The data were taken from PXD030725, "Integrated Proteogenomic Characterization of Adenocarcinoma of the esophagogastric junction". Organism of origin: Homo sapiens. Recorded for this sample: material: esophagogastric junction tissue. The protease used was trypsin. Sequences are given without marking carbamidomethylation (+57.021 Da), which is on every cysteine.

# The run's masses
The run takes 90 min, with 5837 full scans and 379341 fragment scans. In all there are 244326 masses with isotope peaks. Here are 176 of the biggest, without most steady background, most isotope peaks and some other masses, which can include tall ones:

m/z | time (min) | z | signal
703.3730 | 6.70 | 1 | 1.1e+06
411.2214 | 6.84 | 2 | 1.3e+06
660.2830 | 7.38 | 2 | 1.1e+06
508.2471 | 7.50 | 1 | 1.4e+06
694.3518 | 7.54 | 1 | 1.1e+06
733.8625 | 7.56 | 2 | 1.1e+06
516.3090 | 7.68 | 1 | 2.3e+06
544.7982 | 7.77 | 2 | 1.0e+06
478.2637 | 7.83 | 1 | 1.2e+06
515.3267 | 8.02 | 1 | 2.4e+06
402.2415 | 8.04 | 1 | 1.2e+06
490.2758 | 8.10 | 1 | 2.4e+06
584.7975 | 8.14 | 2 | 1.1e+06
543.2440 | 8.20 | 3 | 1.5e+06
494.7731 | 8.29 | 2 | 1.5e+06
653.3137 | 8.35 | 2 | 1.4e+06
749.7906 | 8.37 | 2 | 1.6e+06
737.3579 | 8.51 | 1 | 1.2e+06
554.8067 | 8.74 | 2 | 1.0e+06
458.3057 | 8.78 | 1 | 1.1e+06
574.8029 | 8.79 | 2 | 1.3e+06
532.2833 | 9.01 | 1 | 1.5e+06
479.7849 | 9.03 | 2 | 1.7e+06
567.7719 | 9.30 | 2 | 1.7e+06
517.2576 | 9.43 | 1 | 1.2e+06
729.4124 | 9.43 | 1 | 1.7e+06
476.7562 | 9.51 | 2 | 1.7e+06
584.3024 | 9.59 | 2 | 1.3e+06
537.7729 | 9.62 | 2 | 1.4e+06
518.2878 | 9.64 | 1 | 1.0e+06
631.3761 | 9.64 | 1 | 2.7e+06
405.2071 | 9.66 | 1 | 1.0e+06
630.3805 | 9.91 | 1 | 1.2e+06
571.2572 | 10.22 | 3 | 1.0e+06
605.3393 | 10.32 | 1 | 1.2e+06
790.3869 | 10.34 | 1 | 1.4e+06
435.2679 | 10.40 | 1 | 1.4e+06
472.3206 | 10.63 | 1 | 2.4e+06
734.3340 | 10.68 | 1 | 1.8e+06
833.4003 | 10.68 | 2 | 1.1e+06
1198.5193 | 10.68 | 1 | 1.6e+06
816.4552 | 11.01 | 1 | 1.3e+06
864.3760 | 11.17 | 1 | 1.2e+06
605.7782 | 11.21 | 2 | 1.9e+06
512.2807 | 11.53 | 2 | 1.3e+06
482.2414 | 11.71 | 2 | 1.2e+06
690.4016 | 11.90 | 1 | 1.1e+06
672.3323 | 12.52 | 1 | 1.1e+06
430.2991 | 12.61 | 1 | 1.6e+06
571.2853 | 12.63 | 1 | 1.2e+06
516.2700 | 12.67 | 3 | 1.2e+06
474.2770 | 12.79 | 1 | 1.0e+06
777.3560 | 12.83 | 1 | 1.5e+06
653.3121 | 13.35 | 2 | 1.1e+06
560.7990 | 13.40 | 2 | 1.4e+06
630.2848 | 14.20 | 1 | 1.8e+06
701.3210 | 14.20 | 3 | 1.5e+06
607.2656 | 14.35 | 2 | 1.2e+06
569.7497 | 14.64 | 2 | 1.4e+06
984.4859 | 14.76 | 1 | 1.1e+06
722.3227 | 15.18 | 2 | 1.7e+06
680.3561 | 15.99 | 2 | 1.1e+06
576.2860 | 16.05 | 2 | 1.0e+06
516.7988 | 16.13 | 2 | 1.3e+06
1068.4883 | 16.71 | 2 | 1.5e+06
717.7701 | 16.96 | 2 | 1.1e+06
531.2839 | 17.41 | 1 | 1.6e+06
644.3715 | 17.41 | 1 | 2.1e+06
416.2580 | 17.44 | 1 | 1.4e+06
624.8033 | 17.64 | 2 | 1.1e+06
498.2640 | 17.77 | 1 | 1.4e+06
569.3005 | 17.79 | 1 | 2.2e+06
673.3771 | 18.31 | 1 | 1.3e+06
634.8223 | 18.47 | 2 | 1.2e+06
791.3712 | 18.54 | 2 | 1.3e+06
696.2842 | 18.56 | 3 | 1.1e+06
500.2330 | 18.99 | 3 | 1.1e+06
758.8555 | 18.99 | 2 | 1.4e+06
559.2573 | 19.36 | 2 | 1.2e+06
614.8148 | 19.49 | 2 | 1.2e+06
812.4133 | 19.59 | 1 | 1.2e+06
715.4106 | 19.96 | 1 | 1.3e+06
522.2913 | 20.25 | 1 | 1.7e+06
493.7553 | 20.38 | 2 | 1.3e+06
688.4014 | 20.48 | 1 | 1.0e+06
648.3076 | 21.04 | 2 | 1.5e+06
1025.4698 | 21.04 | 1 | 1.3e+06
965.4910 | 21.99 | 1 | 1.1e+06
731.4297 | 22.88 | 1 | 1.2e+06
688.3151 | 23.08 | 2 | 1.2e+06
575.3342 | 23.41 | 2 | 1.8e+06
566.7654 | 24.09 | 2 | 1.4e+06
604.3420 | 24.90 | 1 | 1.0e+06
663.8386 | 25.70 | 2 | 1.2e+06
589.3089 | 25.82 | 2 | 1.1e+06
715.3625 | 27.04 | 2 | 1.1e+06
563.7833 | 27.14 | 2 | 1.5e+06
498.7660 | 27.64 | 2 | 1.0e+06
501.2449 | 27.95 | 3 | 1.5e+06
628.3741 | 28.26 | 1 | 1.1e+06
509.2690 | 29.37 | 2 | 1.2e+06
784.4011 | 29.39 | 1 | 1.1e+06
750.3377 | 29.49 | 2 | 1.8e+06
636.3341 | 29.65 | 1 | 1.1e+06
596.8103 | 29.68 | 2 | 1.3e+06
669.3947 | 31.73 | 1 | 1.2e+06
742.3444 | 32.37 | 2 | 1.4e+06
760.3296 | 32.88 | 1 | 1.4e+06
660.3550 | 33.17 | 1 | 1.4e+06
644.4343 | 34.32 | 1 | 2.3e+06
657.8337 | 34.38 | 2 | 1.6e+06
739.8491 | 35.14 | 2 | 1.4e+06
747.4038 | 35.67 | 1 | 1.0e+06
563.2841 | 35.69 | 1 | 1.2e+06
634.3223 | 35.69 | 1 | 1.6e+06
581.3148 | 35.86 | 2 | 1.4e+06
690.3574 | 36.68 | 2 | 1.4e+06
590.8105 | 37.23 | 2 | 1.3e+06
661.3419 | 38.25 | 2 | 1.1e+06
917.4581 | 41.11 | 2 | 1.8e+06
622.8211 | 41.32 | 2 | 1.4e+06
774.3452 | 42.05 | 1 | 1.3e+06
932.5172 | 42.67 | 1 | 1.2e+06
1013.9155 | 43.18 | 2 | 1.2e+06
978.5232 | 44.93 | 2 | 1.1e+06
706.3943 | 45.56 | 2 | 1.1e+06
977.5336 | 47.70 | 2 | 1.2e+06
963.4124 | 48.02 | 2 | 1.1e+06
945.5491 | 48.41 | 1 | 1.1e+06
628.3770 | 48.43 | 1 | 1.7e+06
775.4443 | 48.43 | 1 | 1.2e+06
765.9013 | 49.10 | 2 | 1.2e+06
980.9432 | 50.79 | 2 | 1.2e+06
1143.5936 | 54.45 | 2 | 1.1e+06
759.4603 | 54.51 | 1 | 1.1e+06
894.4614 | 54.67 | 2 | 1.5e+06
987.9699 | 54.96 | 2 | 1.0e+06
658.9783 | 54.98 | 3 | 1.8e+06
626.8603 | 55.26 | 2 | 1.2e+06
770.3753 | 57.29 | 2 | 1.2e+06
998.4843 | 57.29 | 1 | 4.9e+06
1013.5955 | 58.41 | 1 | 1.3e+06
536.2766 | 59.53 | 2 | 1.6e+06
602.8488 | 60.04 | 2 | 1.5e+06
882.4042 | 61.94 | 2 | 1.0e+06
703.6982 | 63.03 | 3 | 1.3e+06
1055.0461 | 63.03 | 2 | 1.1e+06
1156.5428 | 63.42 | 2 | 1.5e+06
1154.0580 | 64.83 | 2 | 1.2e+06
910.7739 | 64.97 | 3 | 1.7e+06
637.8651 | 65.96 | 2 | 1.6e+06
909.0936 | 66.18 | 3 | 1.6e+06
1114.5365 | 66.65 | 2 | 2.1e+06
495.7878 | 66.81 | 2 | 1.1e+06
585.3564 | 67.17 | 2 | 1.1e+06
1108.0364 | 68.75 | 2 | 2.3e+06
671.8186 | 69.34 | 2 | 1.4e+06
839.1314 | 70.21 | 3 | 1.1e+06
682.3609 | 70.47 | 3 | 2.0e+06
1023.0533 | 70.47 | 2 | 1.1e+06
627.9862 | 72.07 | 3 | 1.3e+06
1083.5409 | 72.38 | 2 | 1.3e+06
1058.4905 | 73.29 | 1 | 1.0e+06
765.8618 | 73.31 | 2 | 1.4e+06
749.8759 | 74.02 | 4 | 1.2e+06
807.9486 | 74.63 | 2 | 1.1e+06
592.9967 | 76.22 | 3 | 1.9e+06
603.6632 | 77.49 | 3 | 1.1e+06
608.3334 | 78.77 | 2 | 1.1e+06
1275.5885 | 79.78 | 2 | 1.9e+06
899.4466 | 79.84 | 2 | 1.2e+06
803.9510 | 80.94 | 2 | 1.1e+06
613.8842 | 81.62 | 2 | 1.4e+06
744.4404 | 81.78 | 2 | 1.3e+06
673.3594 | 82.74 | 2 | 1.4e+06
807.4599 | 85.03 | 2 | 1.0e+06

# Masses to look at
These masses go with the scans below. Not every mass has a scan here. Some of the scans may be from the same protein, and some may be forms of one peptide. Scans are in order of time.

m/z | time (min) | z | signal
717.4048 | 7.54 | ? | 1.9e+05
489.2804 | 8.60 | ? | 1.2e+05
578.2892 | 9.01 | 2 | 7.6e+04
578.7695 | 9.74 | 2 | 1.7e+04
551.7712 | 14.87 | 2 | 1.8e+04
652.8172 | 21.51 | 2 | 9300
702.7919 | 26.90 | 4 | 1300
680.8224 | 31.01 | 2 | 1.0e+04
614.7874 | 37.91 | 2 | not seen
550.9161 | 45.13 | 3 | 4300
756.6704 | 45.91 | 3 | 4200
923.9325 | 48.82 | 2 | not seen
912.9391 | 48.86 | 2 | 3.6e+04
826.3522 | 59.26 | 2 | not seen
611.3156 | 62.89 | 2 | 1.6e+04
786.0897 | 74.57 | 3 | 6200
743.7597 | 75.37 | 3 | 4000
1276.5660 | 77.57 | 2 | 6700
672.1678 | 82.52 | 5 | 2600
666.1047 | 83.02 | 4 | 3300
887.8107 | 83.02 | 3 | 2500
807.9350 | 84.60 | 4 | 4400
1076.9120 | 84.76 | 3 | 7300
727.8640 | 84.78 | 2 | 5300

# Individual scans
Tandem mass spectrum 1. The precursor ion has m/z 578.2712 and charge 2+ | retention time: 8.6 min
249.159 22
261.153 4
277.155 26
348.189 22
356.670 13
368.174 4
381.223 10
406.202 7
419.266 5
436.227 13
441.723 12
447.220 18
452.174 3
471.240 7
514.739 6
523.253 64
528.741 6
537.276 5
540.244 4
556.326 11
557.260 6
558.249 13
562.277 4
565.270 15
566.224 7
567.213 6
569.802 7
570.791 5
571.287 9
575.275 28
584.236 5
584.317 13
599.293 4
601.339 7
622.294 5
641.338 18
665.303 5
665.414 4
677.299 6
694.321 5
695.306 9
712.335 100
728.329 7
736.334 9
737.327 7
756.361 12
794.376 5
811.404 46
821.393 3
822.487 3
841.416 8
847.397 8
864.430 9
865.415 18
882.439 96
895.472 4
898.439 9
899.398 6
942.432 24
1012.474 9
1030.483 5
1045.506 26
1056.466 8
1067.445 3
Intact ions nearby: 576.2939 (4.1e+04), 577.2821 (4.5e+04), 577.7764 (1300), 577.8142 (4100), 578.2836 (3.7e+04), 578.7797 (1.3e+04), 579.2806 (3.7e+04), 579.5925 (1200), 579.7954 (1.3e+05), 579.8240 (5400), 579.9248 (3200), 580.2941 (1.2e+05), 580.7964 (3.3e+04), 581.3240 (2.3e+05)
First choice: VNGEDPYPHK
Assignment confidence: strong
Ions assigned: y3 at 381.223, y5 at 641.338, y6 at 756.361, y8 at 942.432, y9 at 1056.466, y9++ at 528.741

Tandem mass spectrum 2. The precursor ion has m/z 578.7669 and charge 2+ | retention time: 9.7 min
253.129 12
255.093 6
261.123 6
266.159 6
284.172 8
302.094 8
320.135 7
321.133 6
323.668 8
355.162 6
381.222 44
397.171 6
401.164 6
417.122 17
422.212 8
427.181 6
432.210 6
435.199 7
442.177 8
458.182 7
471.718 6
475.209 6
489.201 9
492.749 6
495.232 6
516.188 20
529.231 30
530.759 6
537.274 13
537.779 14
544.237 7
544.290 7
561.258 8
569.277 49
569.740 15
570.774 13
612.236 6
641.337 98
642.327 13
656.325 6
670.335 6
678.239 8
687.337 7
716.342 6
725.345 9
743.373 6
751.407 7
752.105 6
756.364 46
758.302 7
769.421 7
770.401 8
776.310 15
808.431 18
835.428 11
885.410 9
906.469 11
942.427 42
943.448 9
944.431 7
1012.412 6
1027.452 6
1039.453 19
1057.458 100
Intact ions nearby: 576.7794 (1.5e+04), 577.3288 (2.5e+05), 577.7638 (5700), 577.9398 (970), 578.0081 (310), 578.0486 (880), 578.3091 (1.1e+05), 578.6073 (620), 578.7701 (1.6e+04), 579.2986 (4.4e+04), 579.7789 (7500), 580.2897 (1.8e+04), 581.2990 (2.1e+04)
Against scan 1, the neutral mass is about 0.99 Da heavier. The peaks in common include that scan's y3, y5, y6 and y8. Moved by the same mass, divided by the ion's charge: scan 1's y9 to 1057.458, y9++ to 529.231.
First choice: VN[+0.9840]GEDPYPHK
Assignment confidence: very strong
Ions assigned: y2 at 284.172, y3 at 381.222, y4 at 544.290, y5 at 641.337, y6 at 756.364, y7 at 885.410, y8 at 942.427, y8++ at 471.718, y9 at 1057.458, y9++ at 529.231, b4 at 401.164, b5 at 516.188, b7 at 776.310, y2-H2O at 266.159, y9-H2O at 1039.453, b3-NH3 at 255.093, b7-H2O at 758.302, int(PY) at 261.123, int(N[+0.9840]GED) at 417.122, int(PYPH) at 495.232

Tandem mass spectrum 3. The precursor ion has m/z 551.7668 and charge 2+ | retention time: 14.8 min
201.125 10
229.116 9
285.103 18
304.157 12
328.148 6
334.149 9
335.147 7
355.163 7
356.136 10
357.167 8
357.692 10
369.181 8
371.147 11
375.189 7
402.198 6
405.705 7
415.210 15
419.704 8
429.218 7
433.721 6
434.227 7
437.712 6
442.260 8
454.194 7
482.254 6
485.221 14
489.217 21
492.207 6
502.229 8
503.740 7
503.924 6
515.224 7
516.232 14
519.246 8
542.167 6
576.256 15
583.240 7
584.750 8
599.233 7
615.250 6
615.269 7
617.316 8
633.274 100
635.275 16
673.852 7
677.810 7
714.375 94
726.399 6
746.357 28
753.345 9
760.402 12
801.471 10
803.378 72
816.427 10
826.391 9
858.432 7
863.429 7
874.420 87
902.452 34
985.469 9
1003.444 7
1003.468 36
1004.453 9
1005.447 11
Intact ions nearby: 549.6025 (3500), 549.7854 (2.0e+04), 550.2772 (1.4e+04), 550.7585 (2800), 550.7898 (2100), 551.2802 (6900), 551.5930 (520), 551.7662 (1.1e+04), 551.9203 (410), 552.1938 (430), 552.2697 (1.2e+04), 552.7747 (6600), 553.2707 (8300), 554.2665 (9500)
First choice: VEAGLGSGPCR
Assignment confidence: very strong
Ions assigned: y2 at 335.147, y4 at 489.217, y5 at 576.256, y6 at 633.274, y7 at 746.357, y8 at 803.378, y8++ at 402.198, y9 at 874.420, y9++ at 437.712, y10 at 1003.468, y10++ at 502.229, b2 at 229.116, y6-H2O at 615.269, y10-H2O at 985.469, a2 at 201.125

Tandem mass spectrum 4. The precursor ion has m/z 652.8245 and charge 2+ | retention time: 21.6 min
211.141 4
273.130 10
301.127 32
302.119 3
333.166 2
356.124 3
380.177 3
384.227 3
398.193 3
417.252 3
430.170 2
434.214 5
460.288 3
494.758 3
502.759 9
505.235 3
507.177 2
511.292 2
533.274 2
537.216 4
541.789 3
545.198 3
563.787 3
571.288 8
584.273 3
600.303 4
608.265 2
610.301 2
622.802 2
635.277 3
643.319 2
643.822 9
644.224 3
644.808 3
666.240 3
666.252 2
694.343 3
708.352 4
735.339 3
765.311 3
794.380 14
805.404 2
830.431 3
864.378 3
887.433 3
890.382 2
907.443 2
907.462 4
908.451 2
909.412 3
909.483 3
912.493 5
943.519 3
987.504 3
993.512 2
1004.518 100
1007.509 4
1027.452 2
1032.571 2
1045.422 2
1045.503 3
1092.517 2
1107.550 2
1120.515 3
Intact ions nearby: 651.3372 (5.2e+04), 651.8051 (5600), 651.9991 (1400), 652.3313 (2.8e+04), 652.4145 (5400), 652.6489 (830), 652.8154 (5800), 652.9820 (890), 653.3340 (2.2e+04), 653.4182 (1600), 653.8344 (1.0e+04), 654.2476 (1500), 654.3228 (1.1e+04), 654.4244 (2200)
First choice: YHPLSSCLTAR
Assignment confidence: very strong
Ions assigned: y4 at 460.288, y7 at 794.380, y8 at 907.462, y9 at 1004.518, y9++ at 502.759, y10++ at 571.288, b2 at 301.127, y9-NH3 at 987.504, b3-H2O at 380.177, a2 at 273.130, parent-H2O++ at 643.822, int(PL) at 211.141

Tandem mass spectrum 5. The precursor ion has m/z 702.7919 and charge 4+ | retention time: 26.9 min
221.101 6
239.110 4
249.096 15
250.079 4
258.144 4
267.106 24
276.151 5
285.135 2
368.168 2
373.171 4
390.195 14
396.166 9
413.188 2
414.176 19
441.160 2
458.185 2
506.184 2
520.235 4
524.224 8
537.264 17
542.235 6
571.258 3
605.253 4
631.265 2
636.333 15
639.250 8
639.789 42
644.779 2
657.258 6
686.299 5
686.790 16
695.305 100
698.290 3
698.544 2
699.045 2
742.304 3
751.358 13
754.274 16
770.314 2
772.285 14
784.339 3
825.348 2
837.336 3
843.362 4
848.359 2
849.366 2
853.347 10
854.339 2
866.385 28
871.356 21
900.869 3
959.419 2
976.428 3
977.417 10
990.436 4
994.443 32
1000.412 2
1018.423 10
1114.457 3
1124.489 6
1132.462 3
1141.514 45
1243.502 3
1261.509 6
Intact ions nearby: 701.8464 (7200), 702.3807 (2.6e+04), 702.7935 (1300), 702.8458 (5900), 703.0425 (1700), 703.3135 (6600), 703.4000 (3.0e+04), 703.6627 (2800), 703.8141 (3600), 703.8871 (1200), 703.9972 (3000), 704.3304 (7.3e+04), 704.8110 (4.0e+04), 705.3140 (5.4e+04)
First choice: unidentified

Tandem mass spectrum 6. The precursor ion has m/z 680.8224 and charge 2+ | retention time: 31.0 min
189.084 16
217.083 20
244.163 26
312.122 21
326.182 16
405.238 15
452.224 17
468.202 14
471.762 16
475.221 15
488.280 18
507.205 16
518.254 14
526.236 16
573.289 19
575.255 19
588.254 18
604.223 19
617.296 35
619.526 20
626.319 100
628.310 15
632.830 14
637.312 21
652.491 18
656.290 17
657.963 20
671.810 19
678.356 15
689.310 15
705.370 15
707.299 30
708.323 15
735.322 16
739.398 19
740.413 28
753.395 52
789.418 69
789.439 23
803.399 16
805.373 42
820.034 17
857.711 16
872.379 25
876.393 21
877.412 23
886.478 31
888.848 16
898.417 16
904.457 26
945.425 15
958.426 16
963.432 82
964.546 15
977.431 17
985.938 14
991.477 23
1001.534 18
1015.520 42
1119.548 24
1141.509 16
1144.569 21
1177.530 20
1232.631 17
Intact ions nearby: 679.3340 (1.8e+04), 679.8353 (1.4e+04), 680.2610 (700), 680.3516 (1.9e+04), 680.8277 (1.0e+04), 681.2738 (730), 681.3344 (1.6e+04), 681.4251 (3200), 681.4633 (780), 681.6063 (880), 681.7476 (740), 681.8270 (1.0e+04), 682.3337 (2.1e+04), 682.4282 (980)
First choice: SEEEFIHINN[+0.9840]K
Assignment confidence: moderate
Other possibilities: SEEEFIHIN[+0.9840]NK - very weak
Ions assigned (first sequence): y5 at 626.319, y6 at 739.398, y7 at 886.478, y8 at 1015.520, y9 at 1144.569, y10++ at 637.312, b2 at 217.083, b6 at 735.322, b7 at 872.379, y10-H2O++ at 628.310, b5-H2O at 604.223, a2 at 189.084, parent-H2O++ at 671.810

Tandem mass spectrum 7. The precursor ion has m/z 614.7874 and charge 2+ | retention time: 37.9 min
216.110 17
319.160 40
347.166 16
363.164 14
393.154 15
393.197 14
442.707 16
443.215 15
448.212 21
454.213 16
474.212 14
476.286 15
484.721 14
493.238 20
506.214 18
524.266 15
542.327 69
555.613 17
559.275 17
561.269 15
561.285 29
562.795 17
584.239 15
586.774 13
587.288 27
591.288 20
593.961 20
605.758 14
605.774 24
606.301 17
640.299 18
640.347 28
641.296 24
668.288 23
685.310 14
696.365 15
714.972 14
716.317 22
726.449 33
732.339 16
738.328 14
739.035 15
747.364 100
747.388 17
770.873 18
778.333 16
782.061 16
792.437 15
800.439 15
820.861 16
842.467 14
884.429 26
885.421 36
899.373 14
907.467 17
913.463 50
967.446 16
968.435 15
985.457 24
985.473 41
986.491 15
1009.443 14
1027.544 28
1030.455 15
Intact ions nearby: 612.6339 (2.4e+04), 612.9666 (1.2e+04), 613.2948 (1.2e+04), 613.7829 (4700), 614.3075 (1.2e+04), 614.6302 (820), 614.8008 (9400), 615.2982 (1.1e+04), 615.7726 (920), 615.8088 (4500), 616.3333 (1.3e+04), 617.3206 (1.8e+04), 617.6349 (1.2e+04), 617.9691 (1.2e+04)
First choice: GWTHWIEGDK
Assignment confidence: very strong
Ions assigned: y3 at 319.160, y5 at 561.285, y6 at 747.364, y7 at 884.429, y8 at 985.473, y8++ at 493.238, b5 at 668.288, b8 at 967.446, y8-NH3 at 968.435, y8-NH3++ at 484.721, a2 at 216.110, a5 at 640.299, parent-H2O++ at 605.774

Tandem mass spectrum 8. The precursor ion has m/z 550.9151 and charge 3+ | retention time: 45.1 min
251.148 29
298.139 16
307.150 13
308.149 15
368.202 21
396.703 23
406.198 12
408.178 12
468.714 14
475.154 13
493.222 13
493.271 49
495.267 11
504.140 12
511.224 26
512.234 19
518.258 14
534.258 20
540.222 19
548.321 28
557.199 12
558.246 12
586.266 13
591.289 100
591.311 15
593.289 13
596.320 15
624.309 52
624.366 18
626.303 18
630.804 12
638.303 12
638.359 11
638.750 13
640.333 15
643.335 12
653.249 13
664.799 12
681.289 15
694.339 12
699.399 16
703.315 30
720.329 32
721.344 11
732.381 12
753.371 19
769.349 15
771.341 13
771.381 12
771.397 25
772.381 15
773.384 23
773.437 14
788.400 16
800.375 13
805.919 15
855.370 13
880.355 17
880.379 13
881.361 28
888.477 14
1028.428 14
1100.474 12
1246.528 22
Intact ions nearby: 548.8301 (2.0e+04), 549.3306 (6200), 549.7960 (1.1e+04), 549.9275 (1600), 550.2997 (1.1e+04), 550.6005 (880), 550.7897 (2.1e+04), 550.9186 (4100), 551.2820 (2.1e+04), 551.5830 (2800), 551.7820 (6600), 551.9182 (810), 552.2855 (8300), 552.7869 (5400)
First choice: LHLEMFCEGQVCK
Assignment confidence: very strong
Ions assigned: y5 at 591.289, y6 at 720.329, y7 at 880.355, b2 at 251.148, b4 at 493.271, b5 at 624.309, b6 at 771.381, b6-H2O at 753.371, a5 at 596.320, int(CEGQ) at 475.154

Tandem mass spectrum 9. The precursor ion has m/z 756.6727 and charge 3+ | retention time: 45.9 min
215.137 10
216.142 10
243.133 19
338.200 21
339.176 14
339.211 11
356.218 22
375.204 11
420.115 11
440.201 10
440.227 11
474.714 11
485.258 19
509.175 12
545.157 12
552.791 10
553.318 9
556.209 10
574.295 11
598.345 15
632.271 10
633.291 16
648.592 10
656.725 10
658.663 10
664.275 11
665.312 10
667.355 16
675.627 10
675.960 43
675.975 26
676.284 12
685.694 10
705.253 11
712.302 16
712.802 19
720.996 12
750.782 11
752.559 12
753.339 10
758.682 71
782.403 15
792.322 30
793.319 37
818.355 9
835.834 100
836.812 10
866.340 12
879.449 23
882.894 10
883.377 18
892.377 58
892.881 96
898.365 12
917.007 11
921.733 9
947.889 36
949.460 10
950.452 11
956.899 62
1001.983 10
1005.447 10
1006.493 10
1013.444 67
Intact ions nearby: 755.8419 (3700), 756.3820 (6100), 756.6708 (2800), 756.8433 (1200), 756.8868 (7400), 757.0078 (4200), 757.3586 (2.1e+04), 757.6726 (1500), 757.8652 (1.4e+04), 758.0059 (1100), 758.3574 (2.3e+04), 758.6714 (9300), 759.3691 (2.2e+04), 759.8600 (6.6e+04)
First choice: ELLELSCCHSCPFSSTAAAK
Assignment confidence: strong
Ions assigned: y8 at 782.403, y9 at 879.449, y9++ at 440.227, y13++ at 712.302, y14++ at 792.322, y15++ at 835.834, y16++ at 892.377, y17++ at 956.899, y18++ at 1013.444, y18+++ at 675.960, b2 at 243.133, b3 at 356.218, b4 at 485.258, b5 at 598.345, b8 at 1005.447, y16-H2O++ at 883.377, y17-H2O++ at 947.889, b6-H2O at 667.355, a2 at 215.137, int(SCCH) at 545.157, y13++ isotope at 712.802, y16++ isotope at 892.881

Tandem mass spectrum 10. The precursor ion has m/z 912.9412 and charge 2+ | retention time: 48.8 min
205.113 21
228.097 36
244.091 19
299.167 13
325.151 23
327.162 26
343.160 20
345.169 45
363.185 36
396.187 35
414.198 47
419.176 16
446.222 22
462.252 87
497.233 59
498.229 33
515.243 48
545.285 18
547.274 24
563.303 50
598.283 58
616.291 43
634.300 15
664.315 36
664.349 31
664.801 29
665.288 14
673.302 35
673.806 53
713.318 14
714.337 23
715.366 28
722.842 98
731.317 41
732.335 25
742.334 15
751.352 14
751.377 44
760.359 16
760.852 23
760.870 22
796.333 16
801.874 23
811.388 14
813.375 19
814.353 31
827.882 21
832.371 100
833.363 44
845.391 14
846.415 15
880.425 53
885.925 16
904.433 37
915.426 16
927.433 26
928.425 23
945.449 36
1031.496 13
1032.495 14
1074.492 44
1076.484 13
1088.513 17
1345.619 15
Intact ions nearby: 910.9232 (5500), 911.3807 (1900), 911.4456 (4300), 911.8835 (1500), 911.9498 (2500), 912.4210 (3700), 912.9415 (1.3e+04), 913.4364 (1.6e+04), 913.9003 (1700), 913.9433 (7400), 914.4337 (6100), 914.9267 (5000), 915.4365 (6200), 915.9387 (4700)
First choice: ENVATTDTLESTTVGTSV
Assignment confidence: very strong
Ions assigned: y4 at 363.185, y5 at 462.252, y6 at 563.303, y7 at 664.349, y8 at 751.377, y9 at 880.425, b2 at 244.091, b3 at 343.160, b4 at 414.198, b5 at 515.243, b6 at 616.291, b7 at 731.317, b8 at 832.371, b9 at 945.449, b10 at 1074.492, y6-H2O at 545.285, b3-H2O at 325.151, b4-H2O at 396.187, b5-H2O at 497.233, b6-H2O at 598.283, b8-H2O at 814.353, b9-H2O at 927.433, b9-NH3 at 928.425, b13-H2O at 1345.619, parent-NH3++ at 904.433, int(TTDT) at 419.176

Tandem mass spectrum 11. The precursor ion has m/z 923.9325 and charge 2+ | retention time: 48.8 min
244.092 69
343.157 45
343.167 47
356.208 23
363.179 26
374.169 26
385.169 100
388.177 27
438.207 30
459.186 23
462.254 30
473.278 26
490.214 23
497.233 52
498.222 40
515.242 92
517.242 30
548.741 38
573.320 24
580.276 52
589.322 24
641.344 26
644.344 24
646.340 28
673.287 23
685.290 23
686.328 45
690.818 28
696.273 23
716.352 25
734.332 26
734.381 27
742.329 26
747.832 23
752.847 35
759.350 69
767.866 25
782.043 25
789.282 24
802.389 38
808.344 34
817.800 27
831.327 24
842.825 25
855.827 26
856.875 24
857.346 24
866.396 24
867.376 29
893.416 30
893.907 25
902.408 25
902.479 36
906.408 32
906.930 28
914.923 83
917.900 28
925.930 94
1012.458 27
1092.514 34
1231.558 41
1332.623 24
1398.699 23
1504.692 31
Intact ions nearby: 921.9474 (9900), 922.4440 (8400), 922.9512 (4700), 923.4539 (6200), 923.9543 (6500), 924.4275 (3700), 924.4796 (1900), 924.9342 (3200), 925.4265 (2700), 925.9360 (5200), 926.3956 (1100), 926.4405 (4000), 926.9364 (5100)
First choice: ENVATTDTLESTTVGTSV + a sodium ion in place of a proton (+21.982 Da) (site open)
Assignment confidence: weak
Ions assigned: y5 at 462.254, y9 at 902.408, y12 at 1231.558, y13 at 1332.623, y15 at 1504.692, b2 at 244.092, b3 at 343.157, b5 at 515.242, y7-H2O at 646.340, b5-H2O at 497.233, b5-NH3 at 498.222, parent-H2O++ at 914.923

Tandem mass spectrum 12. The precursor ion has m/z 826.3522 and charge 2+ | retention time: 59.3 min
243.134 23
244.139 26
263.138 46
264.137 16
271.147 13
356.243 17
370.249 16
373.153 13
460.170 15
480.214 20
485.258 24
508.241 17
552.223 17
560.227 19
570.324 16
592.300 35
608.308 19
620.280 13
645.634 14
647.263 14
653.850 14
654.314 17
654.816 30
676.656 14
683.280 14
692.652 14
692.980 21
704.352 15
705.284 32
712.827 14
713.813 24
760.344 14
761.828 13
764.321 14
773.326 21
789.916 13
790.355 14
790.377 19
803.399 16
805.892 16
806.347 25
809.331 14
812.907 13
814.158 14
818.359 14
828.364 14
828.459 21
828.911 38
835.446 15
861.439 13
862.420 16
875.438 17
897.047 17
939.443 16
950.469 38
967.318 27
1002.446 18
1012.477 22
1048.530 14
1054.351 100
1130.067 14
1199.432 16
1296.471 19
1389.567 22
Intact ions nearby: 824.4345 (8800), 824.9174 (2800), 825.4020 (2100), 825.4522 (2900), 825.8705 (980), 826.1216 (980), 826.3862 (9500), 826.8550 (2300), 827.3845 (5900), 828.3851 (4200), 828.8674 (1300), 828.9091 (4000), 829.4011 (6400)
Relative to scan 9, the neutral mass is about 616.31 Da lighter. Shared peaks include that scan's b2 and b4. Moved by the same mass, divided by the ion's charge: scan 9's y9 to 263.138 (y2 here), y18++ to 705.284 (y11++ here).
First choice: ELLELSCCHSCPF
Assignment confidence: very strong
Ions assigned: y2 at 263.138, y5 at 647.263, y7 at 967.318, y8 at 1054.351, y10 at 1296.471, y11++ at 705.284, y12++ at 761.828, b2 at 243.134, b4 at 485.258, b11 at 1389.567

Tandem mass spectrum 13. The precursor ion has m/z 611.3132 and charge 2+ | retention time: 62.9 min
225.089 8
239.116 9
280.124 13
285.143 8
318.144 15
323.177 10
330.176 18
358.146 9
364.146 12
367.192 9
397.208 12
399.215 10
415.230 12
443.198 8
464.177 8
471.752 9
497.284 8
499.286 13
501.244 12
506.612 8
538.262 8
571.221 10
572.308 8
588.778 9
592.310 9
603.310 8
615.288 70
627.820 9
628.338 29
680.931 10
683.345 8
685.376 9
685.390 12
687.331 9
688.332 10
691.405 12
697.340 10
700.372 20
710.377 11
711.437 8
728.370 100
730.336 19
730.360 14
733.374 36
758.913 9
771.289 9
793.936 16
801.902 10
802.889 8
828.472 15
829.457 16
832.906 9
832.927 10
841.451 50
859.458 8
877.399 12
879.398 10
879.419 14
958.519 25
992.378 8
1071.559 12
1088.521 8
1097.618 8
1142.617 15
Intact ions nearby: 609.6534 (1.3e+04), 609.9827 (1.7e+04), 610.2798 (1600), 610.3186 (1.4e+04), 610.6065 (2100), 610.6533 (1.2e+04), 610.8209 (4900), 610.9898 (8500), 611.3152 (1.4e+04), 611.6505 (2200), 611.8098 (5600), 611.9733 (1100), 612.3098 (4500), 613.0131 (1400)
First choice: HTVYNIITNF
Assignment confidence: very strong
Ions assigned: y2 at 280.124, b2 at 239.116, b4 at 501.244, b5 at 615.288, b6 at 728.370, b7 at 841.451, b8++ at 471.752, y3-NH3 at 364.146, a6 at 700.372

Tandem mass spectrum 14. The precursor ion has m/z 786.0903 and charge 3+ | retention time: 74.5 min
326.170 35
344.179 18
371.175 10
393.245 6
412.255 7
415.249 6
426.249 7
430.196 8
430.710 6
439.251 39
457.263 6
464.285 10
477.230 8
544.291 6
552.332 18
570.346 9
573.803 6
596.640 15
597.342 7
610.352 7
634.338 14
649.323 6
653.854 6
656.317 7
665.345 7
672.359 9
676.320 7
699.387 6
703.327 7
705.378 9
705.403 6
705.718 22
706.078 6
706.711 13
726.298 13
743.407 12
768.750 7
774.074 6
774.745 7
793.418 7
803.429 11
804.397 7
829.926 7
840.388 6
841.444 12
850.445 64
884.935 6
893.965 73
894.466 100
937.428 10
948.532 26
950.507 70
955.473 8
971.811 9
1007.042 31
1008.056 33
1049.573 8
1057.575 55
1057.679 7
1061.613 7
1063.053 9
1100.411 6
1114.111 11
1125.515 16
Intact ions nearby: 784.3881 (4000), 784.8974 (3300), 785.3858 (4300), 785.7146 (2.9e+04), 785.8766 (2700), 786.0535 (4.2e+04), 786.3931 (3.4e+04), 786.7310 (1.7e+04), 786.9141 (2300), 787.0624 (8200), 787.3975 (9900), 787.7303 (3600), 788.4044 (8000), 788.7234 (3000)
First choice: EITLLSPCLHMLPHLHFGLK
Assignment confidence: very strong
Ions assigned: y4 at 464.285, y7++ at 426.249, y8 at 948.532, y9 at 1061.613, y14++ at 850.445, y15++ at 893.965, y16++ at 950.507, y17++ at 1007.042, y18++ at 1057.575, y18+++ at 705.378, y19++ at 1114.111, b3 at 344.179, b4 at 457.263, b5 at 570.346, y13-NH3++ at 793.418, b3-H2O at 326.170, b4-H2O at 439.251, b5-H2O at 552.332, b10-H2O++ at 573.803, int(PCL) at 371.175, y15++ isotope at 894.466

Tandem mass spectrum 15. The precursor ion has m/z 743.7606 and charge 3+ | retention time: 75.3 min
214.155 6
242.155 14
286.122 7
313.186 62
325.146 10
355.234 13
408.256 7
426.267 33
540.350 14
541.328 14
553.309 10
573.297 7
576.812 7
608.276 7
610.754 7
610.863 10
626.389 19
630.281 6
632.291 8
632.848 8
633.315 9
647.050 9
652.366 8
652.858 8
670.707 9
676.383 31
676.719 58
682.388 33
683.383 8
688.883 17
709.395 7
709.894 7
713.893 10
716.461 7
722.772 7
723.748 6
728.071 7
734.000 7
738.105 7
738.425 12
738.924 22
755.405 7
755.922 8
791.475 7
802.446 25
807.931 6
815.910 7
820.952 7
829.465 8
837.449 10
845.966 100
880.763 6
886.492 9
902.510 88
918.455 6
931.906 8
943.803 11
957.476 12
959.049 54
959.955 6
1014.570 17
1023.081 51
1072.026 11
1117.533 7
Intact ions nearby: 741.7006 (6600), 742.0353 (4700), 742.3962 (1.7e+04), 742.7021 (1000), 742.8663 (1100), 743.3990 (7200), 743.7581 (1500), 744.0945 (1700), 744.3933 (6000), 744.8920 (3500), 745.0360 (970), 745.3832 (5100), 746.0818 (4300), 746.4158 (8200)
First choice: AIQLLSQVLLHCHTLLLEK
Assignment confidence: very strong
Ions assigned: y6 at 716.461, y12++ at 738.425, y13++ at 802.446, y14++ at 845.966, y15++ at 902.510, y16++ at 959.049, y17++ at 1023.081, y17+++ at 682.388, b3 at 313.186, b4 at 426.267, b6 at 626.389, b12++ at 688.883, b14++ at 807.931, y14-NH3++ at 837.449, y17-NH3++ at 1014.570, b4-H2O at 408.256, int(IQL) at 355.234, y12++ isotope at 738.924

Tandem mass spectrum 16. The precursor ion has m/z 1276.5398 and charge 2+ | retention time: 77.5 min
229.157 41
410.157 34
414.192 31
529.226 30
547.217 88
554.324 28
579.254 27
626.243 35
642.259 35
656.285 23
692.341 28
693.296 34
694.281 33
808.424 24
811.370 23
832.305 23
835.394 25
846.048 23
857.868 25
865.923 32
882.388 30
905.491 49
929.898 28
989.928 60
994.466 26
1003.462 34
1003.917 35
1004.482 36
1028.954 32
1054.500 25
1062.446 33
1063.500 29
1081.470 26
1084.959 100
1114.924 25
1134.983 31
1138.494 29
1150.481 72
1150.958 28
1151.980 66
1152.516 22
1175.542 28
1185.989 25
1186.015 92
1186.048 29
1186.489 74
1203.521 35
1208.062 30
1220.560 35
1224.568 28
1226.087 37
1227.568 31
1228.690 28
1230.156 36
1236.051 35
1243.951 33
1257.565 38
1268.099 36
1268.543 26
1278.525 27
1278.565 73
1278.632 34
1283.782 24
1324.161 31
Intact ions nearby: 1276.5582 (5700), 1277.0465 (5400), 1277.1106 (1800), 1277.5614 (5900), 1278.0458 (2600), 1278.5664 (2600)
First choice: NEGIDLTHNPEFTTCEFYMAY
Assignment confidence: strong
Ions assigned: y4 at 547.217, y5 at 694.281, b4 at 414.192, b5 at 529.226, b9 at 994.466, b11 at 1220.560, b16++ at 929.898, b18++ at 1084.959, b19++ at 1150.481, b20++ at 1186.015, y16-NH3++ at 1003.917, b11-NH3 at 1203.521

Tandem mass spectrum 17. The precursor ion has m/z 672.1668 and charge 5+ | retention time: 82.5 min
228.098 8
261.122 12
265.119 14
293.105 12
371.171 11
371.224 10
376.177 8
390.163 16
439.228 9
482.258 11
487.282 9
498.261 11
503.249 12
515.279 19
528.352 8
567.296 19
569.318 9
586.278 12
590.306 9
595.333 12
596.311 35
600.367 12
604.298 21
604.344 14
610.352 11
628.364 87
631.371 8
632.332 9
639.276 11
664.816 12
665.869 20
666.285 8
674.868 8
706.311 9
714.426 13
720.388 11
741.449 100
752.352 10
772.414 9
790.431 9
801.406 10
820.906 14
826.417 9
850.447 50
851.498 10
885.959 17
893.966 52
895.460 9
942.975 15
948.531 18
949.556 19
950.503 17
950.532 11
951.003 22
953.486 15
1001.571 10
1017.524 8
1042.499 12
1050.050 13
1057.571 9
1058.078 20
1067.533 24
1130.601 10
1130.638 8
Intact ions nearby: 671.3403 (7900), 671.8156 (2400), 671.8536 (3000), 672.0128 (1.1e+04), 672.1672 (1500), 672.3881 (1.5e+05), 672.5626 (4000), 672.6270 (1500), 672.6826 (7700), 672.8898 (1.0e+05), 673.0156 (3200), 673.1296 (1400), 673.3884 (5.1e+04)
Compared with scan 14, this peptide measures about 1000.55 Da heavier. Recurring here: scan 14's y8, y14++, y15++, y16++ and y18++.
First choice: KGELSIIPYEITLLSPCLHMLPHLHFGLK
Assignment confidence: strong
Ions assigned: y6 at 714.426, y8 at 948.531, y14++ at 850.447, y14+++ at 567.296, y15++ at 893.966, y15+++ at 596.311, y16++ at 950.503, y18++ at 1057.571, b5 at 515.279, b6 at 628.364, b7 at 741.449, b7++ at 371.224, b9 at 1001.571, b10 at 1130.601, b5-NH3 at 498.261, b6-H2O at 610.352, a5 at 487.282, a6 at 600.367, int(PY) at 261.122, int(PCL) at 371.171, int(PYE) at 390.163, int(IPYE) at 503.249, int(PYEIT) at 604.298, int(PHLHF) at 632.332, int(PCLHM) at 639.276, int(PCLHML) at 752.352, y16++ isotope at 951.003, y18++ isotope at 1058.078

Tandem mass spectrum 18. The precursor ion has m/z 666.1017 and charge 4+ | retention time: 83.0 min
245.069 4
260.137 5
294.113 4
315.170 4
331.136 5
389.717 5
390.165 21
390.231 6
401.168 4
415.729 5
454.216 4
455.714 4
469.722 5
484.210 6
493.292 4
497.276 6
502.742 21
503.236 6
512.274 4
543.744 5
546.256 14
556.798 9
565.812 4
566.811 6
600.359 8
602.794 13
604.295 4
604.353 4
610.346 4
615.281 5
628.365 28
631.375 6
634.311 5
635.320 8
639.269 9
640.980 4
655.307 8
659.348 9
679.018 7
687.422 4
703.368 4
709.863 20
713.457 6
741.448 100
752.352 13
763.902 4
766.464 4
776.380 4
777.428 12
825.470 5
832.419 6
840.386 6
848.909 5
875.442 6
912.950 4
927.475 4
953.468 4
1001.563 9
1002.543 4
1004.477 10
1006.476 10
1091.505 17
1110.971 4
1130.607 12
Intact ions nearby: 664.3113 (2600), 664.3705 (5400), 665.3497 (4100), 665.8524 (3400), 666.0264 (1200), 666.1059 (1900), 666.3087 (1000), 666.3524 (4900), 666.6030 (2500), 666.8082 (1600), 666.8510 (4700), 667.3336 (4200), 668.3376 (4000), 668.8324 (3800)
Relative to scan 17, this peptide measures about 695.42 Da lighter. The peaks in common include that scan's b6, b7, b9 and b10. Shifted by that mass, divided by the ion's charge: that scan's y14++ to 502.742 (y8++ here), y15++ to 546.256 (y9++ here), y16++ to 602.794 (y10++ here), y18++ to 709.863 (y12++ here).
First choice: KGELSIIPYEITLLSPCLHMLPH
Assignment confidence: very strong
Ions assigned: y5 at 634.311, y7++ at 454.216, y8 at 1004.477, y8++ at 502.742, y9 at 1091.505, y9++ at 546.256, y10++ at 602.794, y11++ at 659.348, y12++ at 709.863, b6 at 628.365, b7 at 741.448, b9 at 1001.563, b10 at 1130.607, b10++ at 565.812, b10-H2O++ at 556.798, a7 at 713.457, int(PYE) at 390.165, int(PYEIT) at 604.295, int(PCLHM) at 639.269, int(PCLHML) at 752.352

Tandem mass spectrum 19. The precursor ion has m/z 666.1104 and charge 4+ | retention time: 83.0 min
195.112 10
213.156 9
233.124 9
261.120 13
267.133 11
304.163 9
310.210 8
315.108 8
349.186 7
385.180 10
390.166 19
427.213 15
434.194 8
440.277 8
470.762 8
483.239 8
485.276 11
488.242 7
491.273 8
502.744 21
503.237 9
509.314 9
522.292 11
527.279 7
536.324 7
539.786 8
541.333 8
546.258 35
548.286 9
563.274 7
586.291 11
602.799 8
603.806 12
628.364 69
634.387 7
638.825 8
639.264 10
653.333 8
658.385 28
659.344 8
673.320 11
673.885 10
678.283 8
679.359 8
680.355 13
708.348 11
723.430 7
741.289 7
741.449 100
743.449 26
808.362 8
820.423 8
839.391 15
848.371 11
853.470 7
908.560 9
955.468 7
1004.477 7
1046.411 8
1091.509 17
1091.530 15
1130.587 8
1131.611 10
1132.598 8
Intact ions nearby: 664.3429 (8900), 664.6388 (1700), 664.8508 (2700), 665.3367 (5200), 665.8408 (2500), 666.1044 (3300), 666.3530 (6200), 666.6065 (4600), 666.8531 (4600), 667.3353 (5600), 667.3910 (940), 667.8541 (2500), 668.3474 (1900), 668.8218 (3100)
Same precursor as scan 18 and at about the same time. Recurring here: scan 18's b6, b7, y8, y8++, y9, y9++, y10++ and y11++.
First choice: KGELSIIPYEITLLSPCLHMLPH
Assignment confidence: strong
Ions assigned: y8 at 1004.477, y8++ at 502.744, y9 at 1091.509, y9++ at 546.258, y10++ at 602.799, y11++ at 659.344, b6 at 628.364, b7 at 741.449, b7-H2O at 723.430, int(PYE) at 390.166

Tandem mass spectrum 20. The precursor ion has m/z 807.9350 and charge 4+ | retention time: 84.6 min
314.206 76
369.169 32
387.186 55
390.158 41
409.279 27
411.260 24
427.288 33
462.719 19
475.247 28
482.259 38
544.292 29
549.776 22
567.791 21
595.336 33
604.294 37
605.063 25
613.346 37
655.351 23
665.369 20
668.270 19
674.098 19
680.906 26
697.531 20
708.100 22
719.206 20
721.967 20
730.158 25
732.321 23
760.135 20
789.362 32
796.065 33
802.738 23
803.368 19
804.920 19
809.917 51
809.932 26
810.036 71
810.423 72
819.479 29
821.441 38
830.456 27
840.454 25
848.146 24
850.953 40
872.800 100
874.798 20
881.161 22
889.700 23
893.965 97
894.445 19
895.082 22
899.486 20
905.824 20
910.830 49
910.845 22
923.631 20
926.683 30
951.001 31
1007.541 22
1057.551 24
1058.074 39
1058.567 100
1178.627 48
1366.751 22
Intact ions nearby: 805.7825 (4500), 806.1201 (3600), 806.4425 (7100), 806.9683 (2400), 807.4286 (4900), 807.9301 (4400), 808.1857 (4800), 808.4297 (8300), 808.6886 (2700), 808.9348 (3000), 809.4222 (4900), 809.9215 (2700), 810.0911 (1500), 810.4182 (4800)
First choice: GELSIIPYEITLLSPCLHMLPHLHFGLK
Assignment confidence: weak
Ions assigned: y11++ at 665.369, y15++ at 893.965, y20++ at 1178.627, y21+++ at 840.454, y22+++ at 872.800, b4 at 387.186, b6 at 613.346, b5-H2O at 482.259, b6-H2O at 595.336, int(LSI) at 314.206, int(SIIP) at 411.260, int(LSII) at 427.288, int(PYEIT) at 604.294

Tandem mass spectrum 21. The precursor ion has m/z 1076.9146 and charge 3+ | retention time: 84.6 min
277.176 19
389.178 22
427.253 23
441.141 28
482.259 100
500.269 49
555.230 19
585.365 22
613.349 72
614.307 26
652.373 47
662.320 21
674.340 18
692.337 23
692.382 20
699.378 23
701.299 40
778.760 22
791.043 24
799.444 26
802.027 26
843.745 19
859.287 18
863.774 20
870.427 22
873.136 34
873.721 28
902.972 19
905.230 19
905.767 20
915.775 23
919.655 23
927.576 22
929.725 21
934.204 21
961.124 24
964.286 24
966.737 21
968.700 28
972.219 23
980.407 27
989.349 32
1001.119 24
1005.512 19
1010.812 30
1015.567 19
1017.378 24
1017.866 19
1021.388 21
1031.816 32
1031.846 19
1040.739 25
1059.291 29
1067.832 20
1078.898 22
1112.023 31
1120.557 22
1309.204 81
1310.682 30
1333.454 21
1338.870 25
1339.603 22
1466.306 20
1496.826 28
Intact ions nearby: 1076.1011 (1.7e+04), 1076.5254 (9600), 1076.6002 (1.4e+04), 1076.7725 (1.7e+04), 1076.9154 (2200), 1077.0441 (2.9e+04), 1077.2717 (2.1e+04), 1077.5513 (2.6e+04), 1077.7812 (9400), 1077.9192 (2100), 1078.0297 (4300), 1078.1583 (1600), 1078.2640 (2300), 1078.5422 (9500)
First choice: GELSIIPYEITLLSPCLHMLPHLHFGLK
Assignment confidence: weak
Ions assigned: b5 at 500.269, b6 at 613.349, b5-H2O at 482.259, a6 at 585.365

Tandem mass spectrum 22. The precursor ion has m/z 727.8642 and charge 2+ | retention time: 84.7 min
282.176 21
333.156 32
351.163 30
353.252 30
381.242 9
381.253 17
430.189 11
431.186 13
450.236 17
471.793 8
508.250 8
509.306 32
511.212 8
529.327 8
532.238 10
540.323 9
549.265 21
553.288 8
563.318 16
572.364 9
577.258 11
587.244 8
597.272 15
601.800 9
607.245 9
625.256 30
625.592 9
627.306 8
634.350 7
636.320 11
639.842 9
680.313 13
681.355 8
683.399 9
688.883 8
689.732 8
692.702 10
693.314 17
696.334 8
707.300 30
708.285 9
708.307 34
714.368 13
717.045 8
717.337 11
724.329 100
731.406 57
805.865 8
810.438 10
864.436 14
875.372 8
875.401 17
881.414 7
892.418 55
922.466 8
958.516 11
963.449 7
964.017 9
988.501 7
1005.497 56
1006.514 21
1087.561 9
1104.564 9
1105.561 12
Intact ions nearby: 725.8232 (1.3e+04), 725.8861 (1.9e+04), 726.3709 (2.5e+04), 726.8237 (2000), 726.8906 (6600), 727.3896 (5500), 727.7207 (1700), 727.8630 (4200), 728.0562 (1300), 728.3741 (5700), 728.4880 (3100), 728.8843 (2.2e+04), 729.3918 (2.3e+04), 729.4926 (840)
First choice: FFTDNVPALVQGF
Assignment confidence: very strong
Ions assigned: y3 at 351.163, y4 at 450.236, y5 at 563.318, y6 at 634.350, y7 at 731.406, b4 at 511.212, b5 at 625.256, b6 at 724.329, b8 at 892.418, b9 at 1005.497, b10 at 1104.564, y3-H2O at 333.156, y7-NH3 at 714.368, b5-H2O at 607.245, b6-NH3 at 707.300, b8-NH3 at 875.401, b10-NH3 at 1087.561, a6 at 696.334, int(TDNV) at 430.189, int(PALVQ) at 509.306, b10 isotope at 1105.561

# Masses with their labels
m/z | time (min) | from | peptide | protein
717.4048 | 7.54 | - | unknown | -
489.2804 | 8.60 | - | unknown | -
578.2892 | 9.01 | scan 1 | VNGEDPYPHK | KARS1
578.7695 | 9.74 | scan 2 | VN[+0.9840]GEDPYPHK | KARS1
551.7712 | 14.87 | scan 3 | VEAGLGSGPCR | MMS19
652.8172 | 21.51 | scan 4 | YHPLSSCLTAR | MMS19
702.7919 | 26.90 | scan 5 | unknown | -
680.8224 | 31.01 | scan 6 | SEEEFIHINN[+0.9840]K (site uncertain) | KARS1
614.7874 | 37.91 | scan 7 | GWTHWIEGDK | RBP7
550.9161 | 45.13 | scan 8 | LHLEMFCEGQVCK | RBP7
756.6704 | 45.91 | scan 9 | ELLELSCCHSCPFSSTAAAK | MMS19
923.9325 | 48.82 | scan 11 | ENVATTDTLESTTVGTSV + a sodium ion in place of a proton (+21.982 Da) (site open) (only a guess) | KARS1, if the peptide is right
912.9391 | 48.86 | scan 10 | ENVATTDTLESTTVGTSV | KARS1
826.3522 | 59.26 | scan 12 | ELLELSCCHSCPF | MMS19
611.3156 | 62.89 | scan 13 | HTVYNIITNF | MMS19
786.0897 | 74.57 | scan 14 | EITLLSPCLHMLPHLHFGLK | KARS1
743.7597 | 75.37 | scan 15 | AIQLLSQVLLHCHTLLLEK | MMS19
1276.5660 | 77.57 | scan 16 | NEGIDLTHNPEFTTCEFYMAY | KARS1
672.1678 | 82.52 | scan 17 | KGELSIIPYEITLLSPCLHMLPHLHFGLK | KARS1
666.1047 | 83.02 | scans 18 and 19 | KGELSIIPYEITLLSPCLHMLPH | KARS1
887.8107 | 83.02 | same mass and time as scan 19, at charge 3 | KGELSIIPYEITLLSPCLHMLPH | KARS1
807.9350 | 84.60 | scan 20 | GELSIIPYEITLLSPCLHMLPHLHFGLK (uncertain) | KARS1, if the peptide is right
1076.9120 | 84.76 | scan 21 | GELSIIPYEITLLSPCLHMLPHLHFGLK (uncertain) | KARS1, if the peptide is right
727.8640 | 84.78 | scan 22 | FFTDNVPALVQGF | MMS19

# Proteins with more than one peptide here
- Scans 1, 2, 6, 10, 14, 16, 17, 18 and 19: 7 peptides of Lysine--tRNA ligase (KARS1, Q15046). These scans cover residues 89-98, 165-175, 193-221, 324-344 and 580-597 of its 597 residues. Scans 11, 20 and 21 may belong here too.
- Scans 3, 4, 9, 12, 13, 15 and 22: 7 peptides of MMS19 nucleotide excision repair protein homolog (MMS19, Q96T76). These scans cover residues 68-86, 149-158, 740-759, 785-795, 813-823 and 868-880 of its 1030 residues.
- Scans 7 and 8: 2 peptides of Retinoid-binding protein 7 (RBP7, Q96R05). These scans cover residues 106-128 of its 134 residues.